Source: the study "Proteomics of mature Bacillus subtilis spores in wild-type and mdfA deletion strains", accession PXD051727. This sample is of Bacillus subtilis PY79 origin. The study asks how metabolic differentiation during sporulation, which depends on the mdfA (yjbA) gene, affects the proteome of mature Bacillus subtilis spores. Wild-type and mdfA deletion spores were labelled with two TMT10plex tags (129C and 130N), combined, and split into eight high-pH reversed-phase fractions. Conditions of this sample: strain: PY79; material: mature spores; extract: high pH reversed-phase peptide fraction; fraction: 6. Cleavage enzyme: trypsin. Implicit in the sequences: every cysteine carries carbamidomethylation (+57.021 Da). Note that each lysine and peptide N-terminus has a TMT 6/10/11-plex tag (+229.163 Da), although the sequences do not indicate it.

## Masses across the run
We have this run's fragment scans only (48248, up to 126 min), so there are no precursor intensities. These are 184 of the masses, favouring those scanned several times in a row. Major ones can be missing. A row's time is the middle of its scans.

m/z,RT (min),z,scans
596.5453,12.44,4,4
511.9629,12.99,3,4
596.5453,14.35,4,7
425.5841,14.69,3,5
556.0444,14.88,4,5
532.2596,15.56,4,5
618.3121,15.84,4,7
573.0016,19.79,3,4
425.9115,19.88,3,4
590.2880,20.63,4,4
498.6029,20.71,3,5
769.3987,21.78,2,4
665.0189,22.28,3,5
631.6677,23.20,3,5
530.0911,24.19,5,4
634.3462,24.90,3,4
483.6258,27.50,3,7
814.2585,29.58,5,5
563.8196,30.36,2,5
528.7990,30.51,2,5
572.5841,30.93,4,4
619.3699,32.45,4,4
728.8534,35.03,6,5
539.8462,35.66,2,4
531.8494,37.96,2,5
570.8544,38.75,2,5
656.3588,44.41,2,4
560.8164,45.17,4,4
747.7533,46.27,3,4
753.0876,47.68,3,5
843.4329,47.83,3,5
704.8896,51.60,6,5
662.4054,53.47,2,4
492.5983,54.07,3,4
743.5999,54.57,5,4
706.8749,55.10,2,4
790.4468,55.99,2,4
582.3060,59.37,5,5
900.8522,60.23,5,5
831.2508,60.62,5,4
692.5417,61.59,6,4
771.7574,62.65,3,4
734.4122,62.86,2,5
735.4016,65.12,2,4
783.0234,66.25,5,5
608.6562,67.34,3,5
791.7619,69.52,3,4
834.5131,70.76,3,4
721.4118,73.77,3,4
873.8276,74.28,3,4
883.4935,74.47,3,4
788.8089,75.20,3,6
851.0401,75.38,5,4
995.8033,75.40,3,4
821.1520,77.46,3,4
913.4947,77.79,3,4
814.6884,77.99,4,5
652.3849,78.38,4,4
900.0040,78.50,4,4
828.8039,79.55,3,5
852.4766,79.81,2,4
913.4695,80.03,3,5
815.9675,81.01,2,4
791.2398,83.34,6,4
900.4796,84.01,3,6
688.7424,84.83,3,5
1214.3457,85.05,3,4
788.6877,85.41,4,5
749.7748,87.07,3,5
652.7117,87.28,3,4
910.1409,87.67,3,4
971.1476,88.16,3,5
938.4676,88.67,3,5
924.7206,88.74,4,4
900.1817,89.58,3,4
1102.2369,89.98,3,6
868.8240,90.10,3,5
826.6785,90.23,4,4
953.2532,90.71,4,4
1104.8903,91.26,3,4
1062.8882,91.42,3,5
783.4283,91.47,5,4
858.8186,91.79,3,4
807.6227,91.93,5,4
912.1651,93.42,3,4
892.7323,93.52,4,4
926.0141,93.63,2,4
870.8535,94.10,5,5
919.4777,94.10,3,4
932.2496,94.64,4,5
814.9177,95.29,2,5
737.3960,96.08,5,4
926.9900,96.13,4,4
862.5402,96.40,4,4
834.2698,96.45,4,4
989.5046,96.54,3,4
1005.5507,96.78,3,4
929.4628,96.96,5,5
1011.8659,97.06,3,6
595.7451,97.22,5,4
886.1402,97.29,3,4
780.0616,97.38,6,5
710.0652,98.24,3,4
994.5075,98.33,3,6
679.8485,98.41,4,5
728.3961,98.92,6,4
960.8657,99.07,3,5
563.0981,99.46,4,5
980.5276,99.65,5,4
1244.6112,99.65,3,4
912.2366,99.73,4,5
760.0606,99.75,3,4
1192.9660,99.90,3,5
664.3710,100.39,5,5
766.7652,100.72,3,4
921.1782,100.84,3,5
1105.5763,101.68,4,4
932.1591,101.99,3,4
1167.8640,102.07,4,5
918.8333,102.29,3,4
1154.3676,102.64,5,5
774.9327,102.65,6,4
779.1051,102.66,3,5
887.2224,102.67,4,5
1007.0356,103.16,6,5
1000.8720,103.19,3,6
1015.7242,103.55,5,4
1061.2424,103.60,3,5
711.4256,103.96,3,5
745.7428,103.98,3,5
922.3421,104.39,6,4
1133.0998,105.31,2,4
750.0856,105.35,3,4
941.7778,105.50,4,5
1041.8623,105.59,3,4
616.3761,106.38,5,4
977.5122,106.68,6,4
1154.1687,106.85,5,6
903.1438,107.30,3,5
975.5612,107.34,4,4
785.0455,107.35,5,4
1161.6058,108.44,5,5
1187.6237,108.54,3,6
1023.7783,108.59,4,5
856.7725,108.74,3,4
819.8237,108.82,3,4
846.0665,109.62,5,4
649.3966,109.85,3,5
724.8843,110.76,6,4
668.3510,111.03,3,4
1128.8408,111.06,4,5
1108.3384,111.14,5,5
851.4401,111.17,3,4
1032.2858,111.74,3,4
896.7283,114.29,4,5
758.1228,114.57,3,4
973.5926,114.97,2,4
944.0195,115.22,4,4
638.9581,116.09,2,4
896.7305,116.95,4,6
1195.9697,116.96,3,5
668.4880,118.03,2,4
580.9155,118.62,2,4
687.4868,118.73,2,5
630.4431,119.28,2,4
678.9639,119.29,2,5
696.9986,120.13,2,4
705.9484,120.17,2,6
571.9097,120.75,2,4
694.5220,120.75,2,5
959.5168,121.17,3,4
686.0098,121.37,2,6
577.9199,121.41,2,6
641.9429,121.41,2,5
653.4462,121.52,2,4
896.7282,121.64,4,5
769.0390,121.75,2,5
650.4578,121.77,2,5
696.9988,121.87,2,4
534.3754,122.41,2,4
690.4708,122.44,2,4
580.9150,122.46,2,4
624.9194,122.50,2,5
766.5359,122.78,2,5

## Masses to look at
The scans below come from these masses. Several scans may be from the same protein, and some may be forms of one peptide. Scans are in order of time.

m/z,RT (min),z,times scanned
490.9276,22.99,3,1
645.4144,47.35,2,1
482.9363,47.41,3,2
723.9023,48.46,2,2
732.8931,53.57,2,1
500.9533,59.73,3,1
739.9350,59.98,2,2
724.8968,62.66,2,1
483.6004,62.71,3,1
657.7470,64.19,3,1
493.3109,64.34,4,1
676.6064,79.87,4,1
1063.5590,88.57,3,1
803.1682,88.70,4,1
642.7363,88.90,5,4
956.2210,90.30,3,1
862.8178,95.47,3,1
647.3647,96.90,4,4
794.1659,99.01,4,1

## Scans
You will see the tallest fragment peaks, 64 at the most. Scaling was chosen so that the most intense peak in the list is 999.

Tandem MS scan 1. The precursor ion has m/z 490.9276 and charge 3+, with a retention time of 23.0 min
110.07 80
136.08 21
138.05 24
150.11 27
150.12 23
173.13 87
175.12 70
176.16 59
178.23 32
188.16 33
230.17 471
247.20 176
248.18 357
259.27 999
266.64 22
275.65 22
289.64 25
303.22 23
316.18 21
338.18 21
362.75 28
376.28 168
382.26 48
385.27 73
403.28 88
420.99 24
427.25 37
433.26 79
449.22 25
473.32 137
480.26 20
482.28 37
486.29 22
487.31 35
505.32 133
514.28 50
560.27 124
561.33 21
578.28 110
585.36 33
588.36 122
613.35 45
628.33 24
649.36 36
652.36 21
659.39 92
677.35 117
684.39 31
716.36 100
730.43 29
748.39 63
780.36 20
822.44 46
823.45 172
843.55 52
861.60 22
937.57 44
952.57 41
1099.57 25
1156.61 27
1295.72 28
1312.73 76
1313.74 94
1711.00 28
Interpreted peaks:
  376.28 y1 +K
  505.32 y2 +E
  652.36 y3 +M(ox)
  578.28 b4
  677.35 b5 +V
  748.39 b6 +A
  487.31 y2-H2O
  588.36 y3-CH4SO
  659.39 y4-CH4SO
  730.43 y5-CH4SO
  427.25 b3-CH4SO
  514.28 b4-CH4SO
  560.27 b4-H2O
  613.35 b5-CH4SO
  684.39 b6-CH4SO
  649.36 a5
  230.17 cleaved tag
Top hit: GM(ox)GSVAAM(ox)EK (0.90)
Protein: Inosine-5'-monophosphate dehydrogenase (guaB, P21879)

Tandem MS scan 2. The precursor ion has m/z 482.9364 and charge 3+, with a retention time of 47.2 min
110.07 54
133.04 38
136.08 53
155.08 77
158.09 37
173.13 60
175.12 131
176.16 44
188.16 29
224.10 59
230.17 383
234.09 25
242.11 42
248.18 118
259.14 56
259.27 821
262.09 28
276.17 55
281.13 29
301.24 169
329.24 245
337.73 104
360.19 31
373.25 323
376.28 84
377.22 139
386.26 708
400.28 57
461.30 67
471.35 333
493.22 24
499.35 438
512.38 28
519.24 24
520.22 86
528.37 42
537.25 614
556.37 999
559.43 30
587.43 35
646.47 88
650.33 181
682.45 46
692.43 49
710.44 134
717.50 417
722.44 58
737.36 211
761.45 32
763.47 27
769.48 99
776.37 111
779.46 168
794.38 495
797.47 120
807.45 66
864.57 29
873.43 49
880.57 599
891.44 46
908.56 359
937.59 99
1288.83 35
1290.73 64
Interpreted peaks:
  175.12 y1 +R
  276.17 y2 +T
  377.22 y3 +T
  537.25 y4 +C
  650.33 y5 +I
  737.36 y6 +S
  794.38 y7 +G
  891.44 y8 +P
  329.24 b1 +V
  386.26 b2 +G
  499.35 b3 +I
  556.37 b4 +G
  710.44 b6 +PG
  797.47 b7 +S
  158.09 y1-NH3
  259.14 y2-NH3
  360.19 y3-NH3
  519.24 y4-H2O
  520.22 y4-NH3
  776.37 y7-H2O
  873.43 y8-H2O
  692.43 b6-H2O
  779.46 b7-H2O
  301.24 a1
  471.35 a3
  528.37 a4
  682.45 a6
  769.48 a7
  155.08 internal-GP
  224.10 internal-PGS-H2O
  234.09 internal-CT-CO
  242.11 internal-PGS
  262.09 internal-CT
  133.04 immonium C(cam)
  230.17 cleaved tag
Top hit: VGIGPGSICTTR (0.99)
Protein: Inosine-5'-monophosphate dehydrogenase (guaB, P21879)

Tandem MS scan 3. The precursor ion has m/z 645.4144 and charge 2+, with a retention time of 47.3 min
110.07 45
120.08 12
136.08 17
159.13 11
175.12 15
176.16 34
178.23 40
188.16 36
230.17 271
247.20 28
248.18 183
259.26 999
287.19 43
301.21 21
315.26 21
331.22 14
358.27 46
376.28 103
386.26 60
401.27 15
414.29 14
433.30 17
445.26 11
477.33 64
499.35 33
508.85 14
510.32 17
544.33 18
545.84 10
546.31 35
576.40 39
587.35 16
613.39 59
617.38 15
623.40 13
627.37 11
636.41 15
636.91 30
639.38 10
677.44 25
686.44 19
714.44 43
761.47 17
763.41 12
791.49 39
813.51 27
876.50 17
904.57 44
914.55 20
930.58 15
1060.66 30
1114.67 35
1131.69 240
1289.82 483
Interpreted peaks:
  376.28 y1 +K
  477.33 y2 +T
  576.40 y3 +V
  677.44 y4 +T
  791.49 y5 +N
  904.57 y6 +L
  287.19 b1 +G
  386.26 b2 +V
  499.35 b3 +L
  613.39 b4 +N
  714.44 b5 +T
  813.51 b6 +V
  914.55 b7 +T
  358.27 a2
  686.44 a5
  636.41 precursor-H2O²⁺
  636.91 precursor-NH3²⁺
  1289.82 precursor
  230.17 cleaved tag
Top hit: GVLNTVTK (0.99)
Protein: Inosine-5'-monophosphate dehydrogenase (guaB, P21879)

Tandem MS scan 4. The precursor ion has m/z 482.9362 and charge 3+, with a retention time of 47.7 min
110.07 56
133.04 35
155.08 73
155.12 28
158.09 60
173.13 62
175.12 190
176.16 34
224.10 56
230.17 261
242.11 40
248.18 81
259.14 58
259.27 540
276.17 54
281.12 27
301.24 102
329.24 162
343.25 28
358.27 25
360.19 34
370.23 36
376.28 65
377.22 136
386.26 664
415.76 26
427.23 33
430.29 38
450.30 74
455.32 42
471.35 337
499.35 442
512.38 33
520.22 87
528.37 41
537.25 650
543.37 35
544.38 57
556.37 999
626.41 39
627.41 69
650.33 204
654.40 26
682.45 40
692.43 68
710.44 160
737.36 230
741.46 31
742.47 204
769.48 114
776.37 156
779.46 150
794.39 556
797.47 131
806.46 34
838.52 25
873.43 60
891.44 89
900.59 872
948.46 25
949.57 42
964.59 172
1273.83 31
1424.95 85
The same precursor as scan 2. The peaks in common include that scan's y1, y2, y3, y4, y5, y6, y7 and y8.
Interpreted peaks:
  175.12 y1 +R
  276.17 y2 +T
  377.22 y3 +T
  537.25 y4 +C
  650.33 y5 +I
  737.36 y6 +S
  794.39 y7 +G
  891.44 y8 +P
  948.46 y9 +G
  329.24 b1 +V
  386.26 b2 +G
  499.35 b3 +I
  556.37 b4 +G
  710.44 b6 +PG
  797.47 b7 +S
  158.09 y1-NH3
  259.14 y2-NH3
  360.19 y3-NH3
  520.22 y4-NH3
  776.37 y7-H2O
  873.43 y8-H2O
  692.43 b6-H2O
  779.46 b7-H2O
  301.24 a1
  358.27 a2
  471.35 a3
  528.37 a4
  682.45 a6
  769.48 a7
  155.08 internal-GP
  224.10 internal-PGS-H2O
  242.11 internal-PGS
  133.04 immonium C(cam)
  230.17 cleaved tag
Top hit: VGIGPGSICTTR (0.99)
Protein: Inosine-5'-monophosphate dehydrogenase (guaB, P21879)

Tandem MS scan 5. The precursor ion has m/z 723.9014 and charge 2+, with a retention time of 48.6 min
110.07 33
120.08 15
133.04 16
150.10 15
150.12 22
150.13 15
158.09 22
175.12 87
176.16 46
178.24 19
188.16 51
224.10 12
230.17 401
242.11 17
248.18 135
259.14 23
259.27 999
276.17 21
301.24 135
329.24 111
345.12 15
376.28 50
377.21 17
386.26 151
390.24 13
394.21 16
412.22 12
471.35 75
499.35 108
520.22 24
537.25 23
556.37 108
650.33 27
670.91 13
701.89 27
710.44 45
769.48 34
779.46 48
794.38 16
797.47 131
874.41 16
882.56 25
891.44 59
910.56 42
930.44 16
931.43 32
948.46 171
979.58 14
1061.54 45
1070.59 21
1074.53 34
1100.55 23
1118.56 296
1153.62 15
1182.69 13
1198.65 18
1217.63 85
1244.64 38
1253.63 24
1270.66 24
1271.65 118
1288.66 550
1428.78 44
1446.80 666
Same neutral mass as scan 2, at another charge. The peaks in common include that scan's b7, y1, y2, y3, y4, y5, y7 and y8.
Interpreted peaks:
  175.12 y1 +R
  276.17 y2 +T
  377.21 y3 +T
  537.25 y4 +C
  650.33 y5 +I
  794.38 y7 +GS
  891.44 y8 +P
  948.46 y9 +G
  1061.54 y10 +I
  1118.56 y11 +G
  329.24 b1 +V
  386.26 b2 +G
  499.35 b3 +I
  556.37 b4 +G
  710.44 b6 +PG
  797.47 b7 +S
  910.56 b8 +I
  1070.59 b9 +C
  158.09 y1-NH3
  259.14 y2-NH3
  520.22 y4-NH3
  874.41 y8-NH3
  930.44 y9-H2O
  931.43 y9-NH3
  1100.55 y11-H2O
  779.46 b7-H2O
  1153.62 b10-H2O
  301.24 a1
  471.35 a3
  769.48 a7
  882.56 a8
  1446.80 precursor
  224.10 internal-PGS-H2O
  242.11 internal-PGS
  133.04 immonium C(cam)
  230.17 cleaved tag
Top hit: VGIGPGSICTTR (0.99)
Protein: Inosine-5'-monophosphate dehydrogenase (guaB, P21879)

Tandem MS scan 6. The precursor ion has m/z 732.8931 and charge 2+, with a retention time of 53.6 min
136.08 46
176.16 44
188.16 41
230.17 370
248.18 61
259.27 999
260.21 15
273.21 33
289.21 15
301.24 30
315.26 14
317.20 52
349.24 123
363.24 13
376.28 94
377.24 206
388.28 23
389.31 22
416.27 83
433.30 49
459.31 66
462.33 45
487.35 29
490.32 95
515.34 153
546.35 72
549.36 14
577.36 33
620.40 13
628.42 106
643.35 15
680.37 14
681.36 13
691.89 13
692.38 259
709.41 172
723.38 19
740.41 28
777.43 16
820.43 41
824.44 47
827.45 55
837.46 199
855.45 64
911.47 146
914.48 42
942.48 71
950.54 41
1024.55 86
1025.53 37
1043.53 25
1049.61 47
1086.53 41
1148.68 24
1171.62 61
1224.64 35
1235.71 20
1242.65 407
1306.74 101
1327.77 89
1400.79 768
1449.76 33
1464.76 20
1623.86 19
Interpreted peaks:
  376.28 y1 +K
  377.24 b1 +F
  490.32 b2 +I
  577.36 b3 +S
  692.38 b4 +D
  855.45 b5 +Y
  942.48 b6 +S
  459.31 y2-CH4SO
  546.35 y3-CH4SO
  709.41 y4-CH4SO
  824.44 y5-CH4SO
  911.47 y6-CH4SO
  1024.55 y7-CH4SO
  349.24 a1
  462.33 a2
  549.36 a3
  827.45 a5
  914.48 a6
  136.08 immonium Y
  230.17 cleaved tag
Top hit: FISDYSM(ox)K (0.99)
Protein: Inosine-5'-monophosphate dehydrogenase (guaB, P21879)

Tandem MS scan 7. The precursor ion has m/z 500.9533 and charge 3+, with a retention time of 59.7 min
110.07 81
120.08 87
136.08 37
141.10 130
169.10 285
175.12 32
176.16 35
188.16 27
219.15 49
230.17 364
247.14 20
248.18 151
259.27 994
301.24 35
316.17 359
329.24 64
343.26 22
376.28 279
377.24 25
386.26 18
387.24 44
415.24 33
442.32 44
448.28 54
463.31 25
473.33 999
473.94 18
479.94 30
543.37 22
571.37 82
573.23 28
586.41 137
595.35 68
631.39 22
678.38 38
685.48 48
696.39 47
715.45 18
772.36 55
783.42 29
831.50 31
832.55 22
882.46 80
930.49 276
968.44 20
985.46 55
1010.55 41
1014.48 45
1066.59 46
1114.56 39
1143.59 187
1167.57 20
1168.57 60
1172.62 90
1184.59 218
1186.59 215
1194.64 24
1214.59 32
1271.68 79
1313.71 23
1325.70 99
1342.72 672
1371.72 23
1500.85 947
Interpreted peaks: no assignments
Top hit: not identified

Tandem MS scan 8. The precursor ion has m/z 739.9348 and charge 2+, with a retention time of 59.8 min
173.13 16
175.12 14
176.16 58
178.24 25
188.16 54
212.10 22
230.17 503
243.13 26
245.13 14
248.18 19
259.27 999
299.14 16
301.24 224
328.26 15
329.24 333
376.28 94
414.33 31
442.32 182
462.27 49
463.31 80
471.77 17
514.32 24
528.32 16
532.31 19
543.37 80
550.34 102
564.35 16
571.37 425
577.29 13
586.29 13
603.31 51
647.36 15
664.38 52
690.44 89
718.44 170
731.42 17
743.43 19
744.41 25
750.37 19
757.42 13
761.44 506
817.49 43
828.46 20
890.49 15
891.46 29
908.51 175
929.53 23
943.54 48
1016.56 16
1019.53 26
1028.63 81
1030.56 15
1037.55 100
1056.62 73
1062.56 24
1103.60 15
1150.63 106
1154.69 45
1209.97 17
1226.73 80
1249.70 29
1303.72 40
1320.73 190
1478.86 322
Interpreted peaks:
  376.28 y1 +K
  463.31 y2 +S
  550.34 y3 +S
  664.38 y4 +N
  761.44 y5 +P
  908.51 y6 +F
  1037.55 y7 +E
  1150.63 y8 +I
  329.24 b1 +V
  442.32 b2 +I
  571.37 b3 +E
  718.44 b4 +F
  929.53 b6 +PN
  1016.56 b7 +S
  1103.60 b8 +S
  647.36 y4-NH3
  743.43 y5-H2O
  744.41 y5-NH3
  890.49 y6-H2O
  1019.53 y7-H2O
  301.24 a1
  414.33 a2
  543.37 a3
  690.44 a4
  731.42 precursor-NH3²⁺
  1478.86 precursor
  212.10 internal-PN
  243.13 internal-IE
  299.14 internal-PNS
  230.17 cleaved tag
Top hit: VIEFPNSSK (0.99)
Protein: Inosine-5'-monophosphate dehydrogenase (guaB, P21879)
Likely co-fragmented peptide: YRPQAPIVAVTVNDSISR, charge 3, m/z 739.08; its peaks: y1 175.12, y4 462.27, y5 577.29, y8 891.46, b8 1154.69

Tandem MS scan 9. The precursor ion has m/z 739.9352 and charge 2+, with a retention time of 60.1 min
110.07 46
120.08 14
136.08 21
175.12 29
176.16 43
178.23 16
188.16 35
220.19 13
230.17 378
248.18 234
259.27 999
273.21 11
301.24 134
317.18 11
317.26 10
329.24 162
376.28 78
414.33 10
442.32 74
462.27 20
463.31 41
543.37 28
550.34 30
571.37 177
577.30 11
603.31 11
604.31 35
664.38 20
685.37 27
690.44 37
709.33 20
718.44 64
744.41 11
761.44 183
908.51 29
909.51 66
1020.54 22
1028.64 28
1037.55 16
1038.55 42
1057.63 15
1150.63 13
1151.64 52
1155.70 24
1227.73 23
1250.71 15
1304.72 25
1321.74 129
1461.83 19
The same precursor as scan 8 and at about the same time. Shared peaks include that scan's y1, y2, y3, y4, y5, y6, y7 and y8.
Interpreted peaks:
  376.28 y1 +K
  463.31 y2 +S
  550.34 y3 +S
  664.38 y4 +N
  761.44 y5 +P
  908.51 y6 +F
  1037.55 y7 +E
  1150.63 y8 +I
  329.24 b1 +V
  442.32 b2 +I
  571.37 b3 +E
  718.44 b4 +F
  744.41 y5-NH3
  301.24 a1
  414.33 a2
  543.37 a3
  690.44 a4
  120.08 immonium F
  230.17 cleaved tag
Top hit: VIEFPNSSK (0.99)
Protein: Inosine-5'-monophosphate dehydrogenase (guaB, P21879)

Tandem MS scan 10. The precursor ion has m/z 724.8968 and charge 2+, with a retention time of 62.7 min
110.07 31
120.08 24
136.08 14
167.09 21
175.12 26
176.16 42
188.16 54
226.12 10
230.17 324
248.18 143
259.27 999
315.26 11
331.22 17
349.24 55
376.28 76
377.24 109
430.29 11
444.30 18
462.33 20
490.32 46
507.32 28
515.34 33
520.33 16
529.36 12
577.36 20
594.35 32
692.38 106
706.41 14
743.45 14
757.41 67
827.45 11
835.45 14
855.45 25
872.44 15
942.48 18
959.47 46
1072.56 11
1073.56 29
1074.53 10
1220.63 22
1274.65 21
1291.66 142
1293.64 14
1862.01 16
Compared with scan 6, the neutral mass is about 15.99 Da lighter. Recurring here: that scan's b1, b2, b3, b4, b5, b6 and y1.
Interpreted peaks:
  376.28 y1 +K
  507.32 y2 +M
  594.35 y3 +S
  757.41 y4 +Y
  872.44 y5 +D
  959.47 y6 +S
  1072.56 y7 +I
  377.24 b1 +F
  490.32 b2 +I
  577.36 b3 +S
  692.38 b4 +D
  855.45 b5 +Y
  942.48 b6 +S
  349.24 a1
  462.33 a2
  827.45 a5
  120.08 immonium F
  136.08 immonium Y
  230.17 cleaved tag
Top hit: FISDYSMK (0.99)
Protein: Inosine-5'-monophosphate dehydrogenase (guaB, P21879)
Likely co-fragmented peptide: TLAVEWGSK, charge 2, m/z 724.93; its peaks: b2 444.30, b3 515.34, y3 520.33, y4 706.41, b5 743.45, y5 835.45

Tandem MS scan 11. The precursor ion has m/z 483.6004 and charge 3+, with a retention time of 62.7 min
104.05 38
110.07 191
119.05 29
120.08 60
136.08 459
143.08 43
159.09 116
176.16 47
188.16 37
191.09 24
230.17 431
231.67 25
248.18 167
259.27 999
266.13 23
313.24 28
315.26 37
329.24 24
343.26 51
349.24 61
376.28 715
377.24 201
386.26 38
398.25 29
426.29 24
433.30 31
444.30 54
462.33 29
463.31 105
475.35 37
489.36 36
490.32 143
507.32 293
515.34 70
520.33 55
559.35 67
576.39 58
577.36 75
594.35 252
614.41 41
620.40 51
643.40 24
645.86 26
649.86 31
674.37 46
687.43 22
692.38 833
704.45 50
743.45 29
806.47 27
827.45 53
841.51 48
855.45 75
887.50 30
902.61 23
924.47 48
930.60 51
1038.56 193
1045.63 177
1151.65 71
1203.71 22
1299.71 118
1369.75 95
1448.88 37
Same neutral mass as scan 10, in a different charge state and at about the same time. Recurring here: scan 10's b1, b2, b3, b4, b5, y1, y2 and y3.
Interpreted peaks:
  376.28 y1 +K
  507.32 y2 +M
  594.35 y3 +S
  377.24 b1 +F
  490.32 b2 +I
  577.36 b3 +S
  692.38 b4 +D
  855.45 b5 +Y
  559.35 b3-H2O
  674.37 b4-H2O
  924.47 b6-H2O
  349.24 a1
  462.33 a2
  827.45 a5
  104.05 immonium M
  120.08 immonium F
  136.08 immonium Y
  230.17 cleaved tag
Top hit: FISDYSMK (0.99)
Protein: Inosine-5'-monophosphate dehydrogenase (guaB, P21879)

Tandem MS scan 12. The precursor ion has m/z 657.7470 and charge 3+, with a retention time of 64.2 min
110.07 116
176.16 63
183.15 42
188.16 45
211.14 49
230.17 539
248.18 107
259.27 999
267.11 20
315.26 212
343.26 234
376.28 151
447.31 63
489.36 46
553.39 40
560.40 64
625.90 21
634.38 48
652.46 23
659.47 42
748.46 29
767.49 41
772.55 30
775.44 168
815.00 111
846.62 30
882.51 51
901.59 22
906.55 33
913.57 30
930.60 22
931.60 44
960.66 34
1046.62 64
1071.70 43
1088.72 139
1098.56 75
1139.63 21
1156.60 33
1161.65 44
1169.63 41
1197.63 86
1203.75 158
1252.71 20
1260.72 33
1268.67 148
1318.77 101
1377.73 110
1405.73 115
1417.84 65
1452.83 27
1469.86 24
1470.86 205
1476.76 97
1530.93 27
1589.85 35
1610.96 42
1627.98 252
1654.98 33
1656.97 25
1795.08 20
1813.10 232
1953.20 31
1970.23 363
Interpreted peaks:
  376.28 y1 +K
  489.36 y2 +L
  846.62 y3 +K
  960.66 y4 +N
  1088.72 y5 +Q
  1203.75 y6 +D
  1318.77 y7 +D
  1417.84 y8 +V
  1530.93 y9 +L
  1627.98 y10 +P
  343.26 b1 +L
  553.39 b3 +PL
  652.46 b4 +V
  767.49 b5 +D
  882.51 b6 +D
  1071.70 y5-NH3
  1610.96 y10-NH3
  315.26 a1
  1970.23 precursor
  230.17 cleaved tag
Top hit: LPLVDDQNKLK picked at isotope +1 (0.99)
Protein: Inosine-5'-monophosphate dehydrogenase (guaB, P21879)

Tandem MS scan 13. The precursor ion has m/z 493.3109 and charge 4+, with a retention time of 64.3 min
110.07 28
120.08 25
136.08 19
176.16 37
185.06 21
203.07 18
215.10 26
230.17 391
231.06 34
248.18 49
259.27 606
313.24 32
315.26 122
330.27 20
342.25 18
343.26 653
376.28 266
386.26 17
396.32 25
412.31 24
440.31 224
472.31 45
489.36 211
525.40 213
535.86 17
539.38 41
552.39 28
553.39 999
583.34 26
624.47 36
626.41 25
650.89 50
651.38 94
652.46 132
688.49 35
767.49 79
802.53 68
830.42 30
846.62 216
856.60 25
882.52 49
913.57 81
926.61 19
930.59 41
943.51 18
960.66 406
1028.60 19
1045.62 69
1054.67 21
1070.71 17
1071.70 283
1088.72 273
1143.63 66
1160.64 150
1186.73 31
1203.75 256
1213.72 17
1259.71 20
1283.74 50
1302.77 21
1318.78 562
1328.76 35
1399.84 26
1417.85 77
Interpreted peaks:
  376.28 y1 +K
  489.36 y2 +L
  846.62 y3 +K
  960.66 y4 +N
  1088.72 y5 +Q
  1203.75 y6 +D
  1318.78 y7 +D
  1417.85 y8 +V
  343.26 b1 +L
  440.31 b2 +P
  553.39 b3 +L
  652.46 b4 +V
  767.49 b5 +D
  882.52 b6 +D
  1071.70 y5-NH3
  1186.73 y6-NH3
  650.89 y7-H2O²⁺
  651.38 y7-NH3²⁺
  1399.84 y8-H2O
  315.26 a1
  412.31 a2
  525.40 a3
  624.47 a4
  203.07 internal-DD-CO
  215.10 internal-VD
  231.06 internal-DD
  230.17 cleaved tag
Top hit: LPLVDDQNKLK (0.99)
Protein: Inosine-5'-monophosphate dehydrogenase (guaB, P21879)

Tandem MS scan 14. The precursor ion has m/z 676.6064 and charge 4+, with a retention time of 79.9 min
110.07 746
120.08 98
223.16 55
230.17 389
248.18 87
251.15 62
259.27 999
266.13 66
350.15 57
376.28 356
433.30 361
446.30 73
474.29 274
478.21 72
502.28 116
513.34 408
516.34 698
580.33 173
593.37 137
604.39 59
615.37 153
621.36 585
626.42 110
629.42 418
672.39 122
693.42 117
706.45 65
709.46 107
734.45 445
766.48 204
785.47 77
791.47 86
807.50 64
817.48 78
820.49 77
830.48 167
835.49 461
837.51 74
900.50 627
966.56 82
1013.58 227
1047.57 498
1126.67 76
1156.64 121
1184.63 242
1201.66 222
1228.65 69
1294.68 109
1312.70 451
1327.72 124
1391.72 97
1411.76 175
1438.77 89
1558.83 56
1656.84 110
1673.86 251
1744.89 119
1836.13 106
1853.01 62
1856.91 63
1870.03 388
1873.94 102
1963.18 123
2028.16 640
Interpreted peaks:
  376.28 y1 +K
  433.30 y2 +G
  580.33 y3 +M(ox)
  693.42 y4 +L
  830.48 y5 +H
  1391.72 y10
  1656.84 y12 +HQ
  474.29 b2 +PF
  621.36 b3 +F
  734.45 b4 +L
  835.49 b5 +T
  1047.57 b7 +PD
  1184.63 b8 +H
  1312.70 b9 +Q
  1411.76 b10 +V
  1558.83 b11 +F
  1673.86 b12 +D
  1744.89 b13 +A
  1873.94 b14 +E
  516.34 y3-CH4SO
  629.42 y4-CH4SO
  766.48 y5-CH4SO
  966.56 y7-CH4SO
  1228.65 y9-CH4SO
  1327.72 y10-CH4SO
  817.48 b5-H2O
  1294.68 b9-H2O
  1856.91 b14-NH3
  446.30 a2
  593.37 a3
  706.45 a4
  807.50 a5
  1156.64 a8
  223.16 internal-HL-CO
  251.15 internal-HL
  266.13 internal-HQ
  350.15 internal-PDH
  478.21 internal-PDHQ
  110.07 immonium H
  120.08 immonium F
  230.17 cleaved tag
Top hit: PFFLTPDHQVFDAEHLM(ox)GK (0.99)
Protein: Inosine-5'-monophosphate dehydrogenase (guaB, P21879)

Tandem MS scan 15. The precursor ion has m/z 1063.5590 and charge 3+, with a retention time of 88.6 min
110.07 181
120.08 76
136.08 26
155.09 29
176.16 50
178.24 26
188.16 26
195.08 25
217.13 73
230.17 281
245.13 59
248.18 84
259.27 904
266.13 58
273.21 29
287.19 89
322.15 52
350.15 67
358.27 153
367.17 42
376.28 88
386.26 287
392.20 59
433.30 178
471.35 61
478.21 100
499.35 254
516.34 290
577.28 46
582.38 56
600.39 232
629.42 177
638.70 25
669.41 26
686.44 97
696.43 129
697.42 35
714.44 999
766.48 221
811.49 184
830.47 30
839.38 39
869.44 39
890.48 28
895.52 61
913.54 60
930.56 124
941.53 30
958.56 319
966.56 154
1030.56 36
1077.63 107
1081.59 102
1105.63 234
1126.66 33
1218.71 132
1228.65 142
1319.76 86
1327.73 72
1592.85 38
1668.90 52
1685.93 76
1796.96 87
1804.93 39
Interpreted peaks:
  376.28 y1 +K
  433.30 y2 +G
  830.47 y5 +HLM(ox)
  1030.56 y7 +AE
  287.19 b1 +G
  386.26 b2 +V
  499.35 b3 +I
  600.39 b4 +T
  714.44 b5 +N
  811.49 b6 +P
  958.56 b7 +F
  1105.63 b8 +F
  1218.71 b9 +L
  1319.76 b10 +T
  1668.90 b13 +PDH
  1796.96 b14 +Q
  516.34 y3-CH4SO
  629.42 y4-CH4SO
  766.48 y5-CH4SO
  895.52 y6-CH4SO
  966.56 y7-CH4SO
  1081.59 y8-CH4SO
  1228.65 y9-CH4SO
  1327.73 y10-CH4SO
  1592.85 y12-CH4SO
  1804.93 y14-CH4SO
  582.38 b4-H2O
  696.43 b5-H2O
  697.42 b5-NH3
  941.53 b7-NH3
  890.48 b14-NH3²⁺
  358.27 a2
  471.35 a3
  686.44 a5
  930.56 a7
  1077.63 a8
  217.13 internal-PF-CO
  245.13 internal-PF
  266.13 internal-HQ
  350.15 internal-PDH
  392.20 internal-PFF
  478.21 internal-PDHQ
  577.28 internal-PDHQV
  110.07 immonium H
  120.08 immonium F
  230.17 cleaved tag
Top hit: GVITNPFFLTPDHQVFDAEHLM(ox)GK picked at isotope +1 (0.90)
Protein: Inosine-5'-monophosphate dehydrogenase (guaB, P21879)

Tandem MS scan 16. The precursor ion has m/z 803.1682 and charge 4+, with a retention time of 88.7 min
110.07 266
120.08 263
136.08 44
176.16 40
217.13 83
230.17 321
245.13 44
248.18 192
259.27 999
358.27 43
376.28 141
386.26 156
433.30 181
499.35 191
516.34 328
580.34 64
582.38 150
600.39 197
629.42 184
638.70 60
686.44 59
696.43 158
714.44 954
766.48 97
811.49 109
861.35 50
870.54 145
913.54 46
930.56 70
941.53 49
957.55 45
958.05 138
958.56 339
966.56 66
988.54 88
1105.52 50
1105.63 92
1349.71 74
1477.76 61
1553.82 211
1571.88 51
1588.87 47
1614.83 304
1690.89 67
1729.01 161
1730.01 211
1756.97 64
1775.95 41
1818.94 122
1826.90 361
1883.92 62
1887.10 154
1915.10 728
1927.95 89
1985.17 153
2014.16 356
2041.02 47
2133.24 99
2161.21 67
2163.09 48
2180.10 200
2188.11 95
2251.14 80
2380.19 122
Against scan 14, this peptide measures about 506.25 Da heavier. Shared peaks include scan 14's y1, y2 and y3. Moved by the same mass: scan 14's b7 to 1553.82 (b12 here), b8 to 1690.89 (b13 here), b9 to 1818.94 (b14 here), b12 to 2180.10 (b17 here), b13 to 2251.14 (b18 here).
Interpreted peaks:
  376.28 y1 +K
  433.30 y2 +G
  580.34 y3 +M(ox)
  386.26 b2 +GV
  499.35 b3 +I
  600.39 b4 +T
  714.44 b5 +N
  811.49 b6 +P
  958.56 b7 +F
  1105.63 b8 +F
  1553.82 b12
  1690.89 b13 +H
  1818.94 b14 +Q
  2180.10 b17 +VFD
  2251.14 b18 +A
  2380.19 b19 +E
  516.34 y3-CH4SO
  629.42 y4-CH4SO
  766.48 y5-CH4SO
  966.56 y7-CH4SO
  1826.90 y14-CH4SO
  1927.95 y15-CH4SO
  2041.02 y16-CH4SO
  2188.11 y17-CH4SO
  582.38 b4-H2O
  696.43 b5-H2O
  941.53 b7-NH3
  2163.09 b17-NH3
  358.27 a2
  686.44 a5
  930.56 a7
  110.07 immonium H
  120.08 immonium F
  230.17 cleaved tag
Top hit: GVITNPFFLTPDHQVFDAEHLM(ox)GK, carrying a sodium ion in place of a proton (+21.982 Da) at an undetermined site (0.90)
Protein: Inosine-5'-monophosphate dehydrogenase (guaB, P21879)

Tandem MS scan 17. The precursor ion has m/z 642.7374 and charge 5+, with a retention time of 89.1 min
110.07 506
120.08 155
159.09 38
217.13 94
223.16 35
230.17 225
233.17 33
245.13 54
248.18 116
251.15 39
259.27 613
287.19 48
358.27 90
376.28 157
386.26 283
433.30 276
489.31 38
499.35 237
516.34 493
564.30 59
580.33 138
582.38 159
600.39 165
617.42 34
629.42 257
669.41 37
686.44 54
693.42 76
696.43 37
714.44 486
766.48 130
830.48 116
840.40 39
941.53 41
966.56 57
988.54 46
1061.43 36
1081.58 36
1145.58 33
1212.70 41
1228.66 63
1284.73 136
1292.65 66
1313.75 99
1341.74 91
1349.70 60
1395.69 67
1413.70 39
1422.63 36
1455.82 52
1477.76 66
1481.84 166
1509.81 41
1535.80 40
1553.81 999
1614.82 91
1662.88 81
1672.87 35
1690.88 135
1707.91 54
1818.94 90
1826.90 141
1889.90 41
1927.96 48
The same neutral mass as scan 16, at another charge and at about the same time. Shared peaks include that scan's b4, b5, b12, b13, b14, y1, y2 and y3.
Interpreted peaks:
  376.28 y1 +K
  433.30 y2 +G
  580.33 y3 +M(ox)
  693.42 y4 +L
  830.48 y5 +H
  1145.58 y8 +DAE
  1292.65 y9 +F
  287.19 b1 +G
  386.26 b2 +V
  499.35 b3 +I
  600.39 b4 +T
  714.44 b5 +N
  1553.81 b12
  1690.88 b13 +H
  1818.94 b14 +Q
  516.34 y3-CH4SO
  629.42 y4-CH4SO
  766.48 y5-CH4SO
  966.56 y7-CH4SO
  1228.66 y9-CH4SO
  1826.90 y14-CH4SO
  1927.96 y15-CH4SO
  582.38 b4-H2O
  696.43 b5-H2O
  941.53 b7-NH3
  1672.87 b13-H2O
  358.27 a2
  686.44 a5
  1662.88 a13
  217.13 internal-PF-CO
  223.16 internal-HL-CO
  245.13 internal-PF
  251.15 internal-HL
  110.07 immonium H
  120.08 immonium F
  230.17 cleaved tag
Top hit: GVITNPFFLTPDHQVFDAEHLM(ox)GK, carrying a sodium ion in place of a proton (+21.982 Da) at an undetermined site (0.90)
Protein: Inosine-5'-monophosphate dehydrogenase (guaB, P21879)

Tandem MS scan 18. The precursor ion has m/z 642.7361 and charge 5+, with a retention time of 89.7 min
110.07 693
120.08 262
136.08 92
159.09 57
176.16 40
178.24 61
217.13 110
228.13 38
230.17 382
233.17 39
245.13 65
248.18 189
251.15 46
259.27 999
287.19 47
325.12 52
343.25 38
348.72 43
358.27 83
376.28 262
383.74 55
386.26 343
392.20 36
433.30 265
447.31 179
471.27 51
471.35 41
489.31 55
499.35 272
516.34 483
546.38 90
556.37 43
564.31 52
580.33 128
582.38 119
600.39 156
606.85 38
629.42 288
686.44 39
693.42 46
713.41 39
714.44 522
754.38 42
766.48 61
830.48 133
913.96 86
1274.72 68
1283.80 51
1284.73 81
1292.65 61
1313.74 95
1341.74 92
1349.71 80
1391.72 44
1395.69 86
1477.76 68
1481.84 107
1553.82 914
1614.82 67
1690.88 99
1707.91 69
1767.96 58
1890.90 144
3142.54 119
Same neutral mass as scan 16, at another charge. Shared peaks include that scan's b3, b4, b5, b12, b13, y1, y2 and y3.
Interpreted peaks:
  376.28 y1 +K
  433.30 y2 +G
  580.33 y3 +M(ox)
  693.42 y4 +L
  830.48 y5 +H
  1292.65 y9
  1391.72 y10 +V
  1890.90 y14
  287.19 b1 +G
  386.26 b2 +V
  499.35 b3 +I
  600.39 b4 +T
  714.44 b5 +N
  1553.82 b12
  1690.88 b13 +H
  516.34 y3-CH4SO
  629.42 y4-CH4SO
  766.48 y5-CH4SO
  582.38 b4-H2O
  358.27 a2
  471.35 a3
  686.44 a5
  217.13 internal-PF-CO
  228.13 internal-QV
  245.13 internal-PF
  251.15 internal-HL
  392.20 internal-PFF
  110.07 immonium H
  120.08 immonium F
  230.17 cleaved tag
Top hit: GVITNPFFLTPDHQVFDAEHLM(ox)GK, carrying a sodium ion in place of a proton (+21.982 Da) at an undetermined site (0.90)
Protein: Inosine-5'-monophosphate dehydrogenase (guaB, P21879)

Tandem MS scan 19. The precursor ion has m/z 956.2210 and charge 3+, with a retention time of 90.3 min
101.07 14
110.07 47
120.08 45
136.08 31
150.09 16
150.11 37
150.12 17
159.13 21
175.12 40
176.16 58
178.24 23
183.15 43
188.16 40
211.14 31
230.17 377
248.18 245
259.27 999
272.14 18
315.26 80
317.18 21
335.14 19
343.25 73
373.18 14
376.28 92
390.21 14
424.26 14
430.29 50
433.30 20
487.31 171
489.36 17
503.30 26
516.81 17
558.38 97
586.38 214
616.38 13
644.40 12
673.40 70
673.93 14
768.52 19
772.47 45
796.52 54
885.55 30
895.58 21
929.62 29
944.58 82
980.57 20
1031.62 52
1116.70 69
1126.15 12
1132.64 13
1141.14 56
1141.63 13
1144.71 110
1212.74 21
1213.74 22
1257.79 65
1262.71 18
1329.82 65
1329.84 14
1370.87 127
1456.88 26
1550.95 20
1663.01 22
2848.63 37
Interpreted peaks:
  175.12 y1 +R
  390.21 y3 +TN
  503.30 y4 +I
  616.38 y5 +I
  673.40 y6 +G
  772.47 y7 +V
  885.55 y8 +L
  1370.87 y10 +QK
  1141.14 y18²⁺
  1262.71 y21²⁺ +SGV
  343.25 b1 +I
  430.29 b2 +S
  487.31 b3 +G
  586.38 b4 +V
  796.52 b6 +PI
  895.58 b7 +V
  1126.15 b17²⁺
  272.14 y2-NH3
  373.18 y3-NH3
  1132.64 y18-NH3²⁺
  315.26 a1
  558.38 a4
  768.52 a6
  424.26 internal-PIVN
  101.07 immonium Q
  230.17 cleaved tag
Top hit: ISGVPIVNNEEDQKLVGIITNR (0.99)
Protein: Inosine-5'-monophosphate dehydrogenase (guaB, P21879)

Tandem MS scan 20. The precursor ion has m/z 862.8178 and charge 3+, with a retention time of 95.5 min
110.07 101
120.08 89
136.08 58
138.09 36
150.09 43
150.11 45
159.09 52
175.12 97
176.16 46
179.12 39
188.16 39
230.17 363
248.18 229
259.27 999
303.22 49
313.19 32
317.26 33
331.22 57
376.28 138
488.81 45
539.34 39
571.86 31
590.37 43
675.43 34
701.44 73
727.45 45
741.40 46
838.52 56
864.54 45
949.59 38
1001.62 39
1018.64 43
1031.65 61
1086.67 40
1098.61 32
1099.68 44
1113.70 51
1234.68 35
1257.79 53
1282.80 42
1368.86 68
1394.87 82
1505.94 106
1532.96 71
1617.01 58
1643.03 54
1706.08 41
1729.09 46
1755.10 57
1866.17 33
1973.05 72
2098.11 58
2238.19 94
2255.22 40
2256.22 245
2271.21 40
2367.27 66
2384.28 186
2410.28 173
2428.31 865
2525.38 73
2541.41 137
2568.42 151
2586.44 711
Interpreted peaks:
  175.12 y1 +R
  1234.68 y11
  2256.22 y18
  331.22 b1 +T
  741.40 b9²⁺
  1973.05 b13
  2238.19 y18-H2O
  303.22 a1
  2586.44 precursor
  136.08 immonium Y
  230.17 cleaved tag
Top hit: TPYKGPVEETVYQLVGGLR, carrying a sodium ion in place of a proton (+21.982 Da) at an undetermined site (0.25)
Protein: Inosine-5'-monophosphate dehydrogenase (guaB, P21879), if the peptide is right

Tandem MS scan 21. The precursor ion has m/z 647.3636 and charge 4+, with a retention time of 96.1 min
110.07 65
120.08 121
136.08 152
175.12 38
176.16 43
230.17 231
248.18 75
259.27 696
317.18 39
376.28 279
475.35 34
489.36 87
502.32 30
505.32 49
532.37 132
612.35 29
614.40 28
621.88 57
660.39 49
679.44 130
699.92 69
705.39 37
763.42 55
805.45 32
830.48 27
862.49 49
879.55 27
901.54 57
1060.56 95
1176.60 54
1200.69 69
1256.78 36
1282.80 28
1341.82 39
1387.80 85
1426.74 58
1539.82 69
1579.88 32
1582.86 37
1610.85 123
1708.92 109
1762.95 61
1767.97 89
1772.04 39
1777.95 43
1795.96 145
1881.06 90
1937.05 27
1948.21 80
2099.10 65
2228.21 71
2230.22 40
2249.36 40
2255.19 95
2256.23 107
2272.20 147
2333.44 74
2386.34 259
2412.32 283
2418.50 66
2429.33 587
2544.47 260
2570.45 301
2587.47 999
Interpreted peaks: no assignments
Top hit: not identified

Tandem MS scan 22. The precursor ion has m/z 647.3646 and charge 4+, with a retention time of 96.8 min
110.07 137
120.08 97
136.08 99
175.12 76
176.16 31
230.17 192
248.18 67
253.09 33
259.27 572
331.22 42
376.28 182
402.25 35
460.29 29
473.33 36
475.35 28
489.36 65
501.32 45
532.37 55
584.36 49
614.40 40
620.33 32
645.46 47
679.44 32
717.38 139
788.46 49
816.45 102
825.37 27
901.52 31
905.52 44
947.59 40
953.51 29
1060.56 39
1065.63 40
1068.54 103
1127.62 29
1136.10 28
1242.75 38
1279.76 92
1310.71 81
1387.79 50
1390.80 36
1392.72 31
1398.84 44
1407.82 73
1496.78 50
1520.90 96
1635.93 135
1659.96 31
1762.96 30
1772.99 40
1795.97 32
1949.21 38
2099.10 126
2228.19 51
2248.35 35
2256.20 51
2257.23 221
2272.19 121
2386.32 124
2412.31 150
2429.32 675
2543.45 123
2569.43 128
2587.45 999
Interpreted peaks:
  175.12 y1 +R
  402.25 y4 +GGL
  501.32 y5 +V
  614.40 y6 +L
  905.52 y8 +YQ
  2256.20 y18
  331.22 b1 +T
  2412.31 b18
  136.08 immonium Y
  230.17 cleaved tag
Top hit: TPYKGPVEETVYQLVGGLR plus a sodium ion in place of a proton (+21.982 Da), site not determined (0.40)
Protein: Inosine-5'-monophosphate dehydrogenase (guaB, P21879), if the peptide is right

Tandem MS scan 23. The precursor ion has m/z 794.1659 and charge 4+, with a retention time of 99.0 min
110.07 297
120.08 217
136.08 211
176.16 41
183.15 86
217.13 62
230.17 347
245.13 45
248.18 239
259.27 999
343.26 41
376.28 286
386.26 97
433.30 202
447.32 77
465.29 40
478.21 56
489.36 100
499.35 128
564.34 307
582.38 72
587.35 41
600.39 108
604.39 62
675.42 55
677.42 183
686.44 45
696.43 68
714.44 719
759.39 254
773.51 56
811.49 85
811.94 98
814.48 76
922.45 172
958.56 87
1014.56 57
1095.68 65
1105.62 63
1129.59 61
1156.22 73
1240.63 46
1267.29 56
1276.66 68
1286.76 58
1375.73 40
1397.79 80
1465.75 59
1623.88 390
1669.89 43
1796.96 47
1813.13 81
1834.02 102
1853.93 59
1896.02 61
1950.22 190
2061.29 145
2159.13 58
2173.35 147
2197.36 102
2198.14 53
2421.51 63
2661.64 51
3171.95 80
Interpreted peaks:
  376.28 y1 +K
  433.30 y2 +G
  564.34 y3 +M
  677.42 y4 +L
  814.48 y5 +H
  1014.56 y7 +AE
  1129.59 y8 +D
  1276.66 y9 +F
  1375.73 y10 +V
  386.26 b2 +GV
  499.35 b3 +I
  600.39 b4 +T
  714.44 b5 +N
  811.49 b6 +P
  958.56 b7 +F
  1105.62 b8 +F
  582.38 b4-H2O
  696.43 b5-H2O
  686.44 a5
  110.07 immonium H
  120.08 immonium F
  230.17 cleaved tag
Top hit: GVITNPFFLTPDHQ(deam)VFDAEHLMGK picked at isotope +1 (0.60)
Protein: Inosine-5'-monophosphate dehydrogenase (guaB, P21879), if the peptide is right

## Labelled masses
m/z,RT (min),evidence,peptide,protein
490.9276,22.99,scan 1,GM(ox)GSVAAM(ox)EK,guaB
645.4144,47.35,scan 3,GVLNTVTK,guaB
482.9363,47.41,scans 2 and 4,VGIGPGSICTTR,guaB
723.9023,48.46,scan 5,VGIGPGSICTTR,guaB
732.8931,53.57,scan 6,FISDYSM(ox)K,guaB
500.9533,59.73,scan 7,not assigned,-
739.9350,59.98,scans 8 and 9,VIEFPNSSK,guaB
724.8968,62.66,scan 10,FISDYSMK,guaB
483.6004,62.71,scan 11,FISDYSMK,guaB
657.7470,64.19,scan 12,LPLVDDQNKLK picked at isotope +1,guaB
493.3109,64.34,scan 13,LPLVDDQNKLK,guaB
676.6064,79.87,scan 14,PFFLTPDHQVFDAEHLM(ox)GK,guaB
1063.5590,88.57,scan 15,GVITNPFFLTPDHQVFDAEHLM(ox)GK picked at isotope +1,guaB
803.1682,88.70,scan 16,GVITNPFFLTPDHQVFDAEHLM(ox)GK with a sodium ion in place of a proton (+21.982 Da) (unlocalised),guaB
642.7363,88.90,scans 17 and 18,GVITNPFFLTPDHQVFDAEHLM(ox)GK + a sodium ion in place of a proton (+21.982 Da) (site open),guaB
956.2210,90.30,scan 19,ISGVPIVNNEEDQKLVGIITNR,guaB
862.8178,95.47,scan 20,"TPYKGPVEETVYQLVGGLR and a sodium ion in place of a proton (+21.982 Da), position not fixed by the fragments (only a guess)","guaB, if the peptide is right"
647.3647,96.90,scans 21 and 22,"TPYKGPVEETVYQLVGGLR and a sodium ion in place of a proton (+21.982 Da), position not fixed by the fragments (only a guess)","guaB, if the peptide is right"
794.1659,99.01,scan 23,GVITNPFFLTPDHQ(deam)VFDAEHLMGK picked at isotope +1 (uncertain),"guaB, if the peptide is right"

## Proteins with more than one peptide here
- Scans 1, 2, 3, 4, 5, 6, 8, 9, 10, 11, 12, 13, 14, 15, 16, 17, 18 and 19: 9 peptides of Inosine-5'-monophosphate dehydrogenase (guaB, P21879). These scans cover residues 94-117, 120-141, 145-152, 186-196, 207-215, 259-266, 300-311 and 390-399 of its 488 residues. Scans 20, 22 and 23 may belong here too.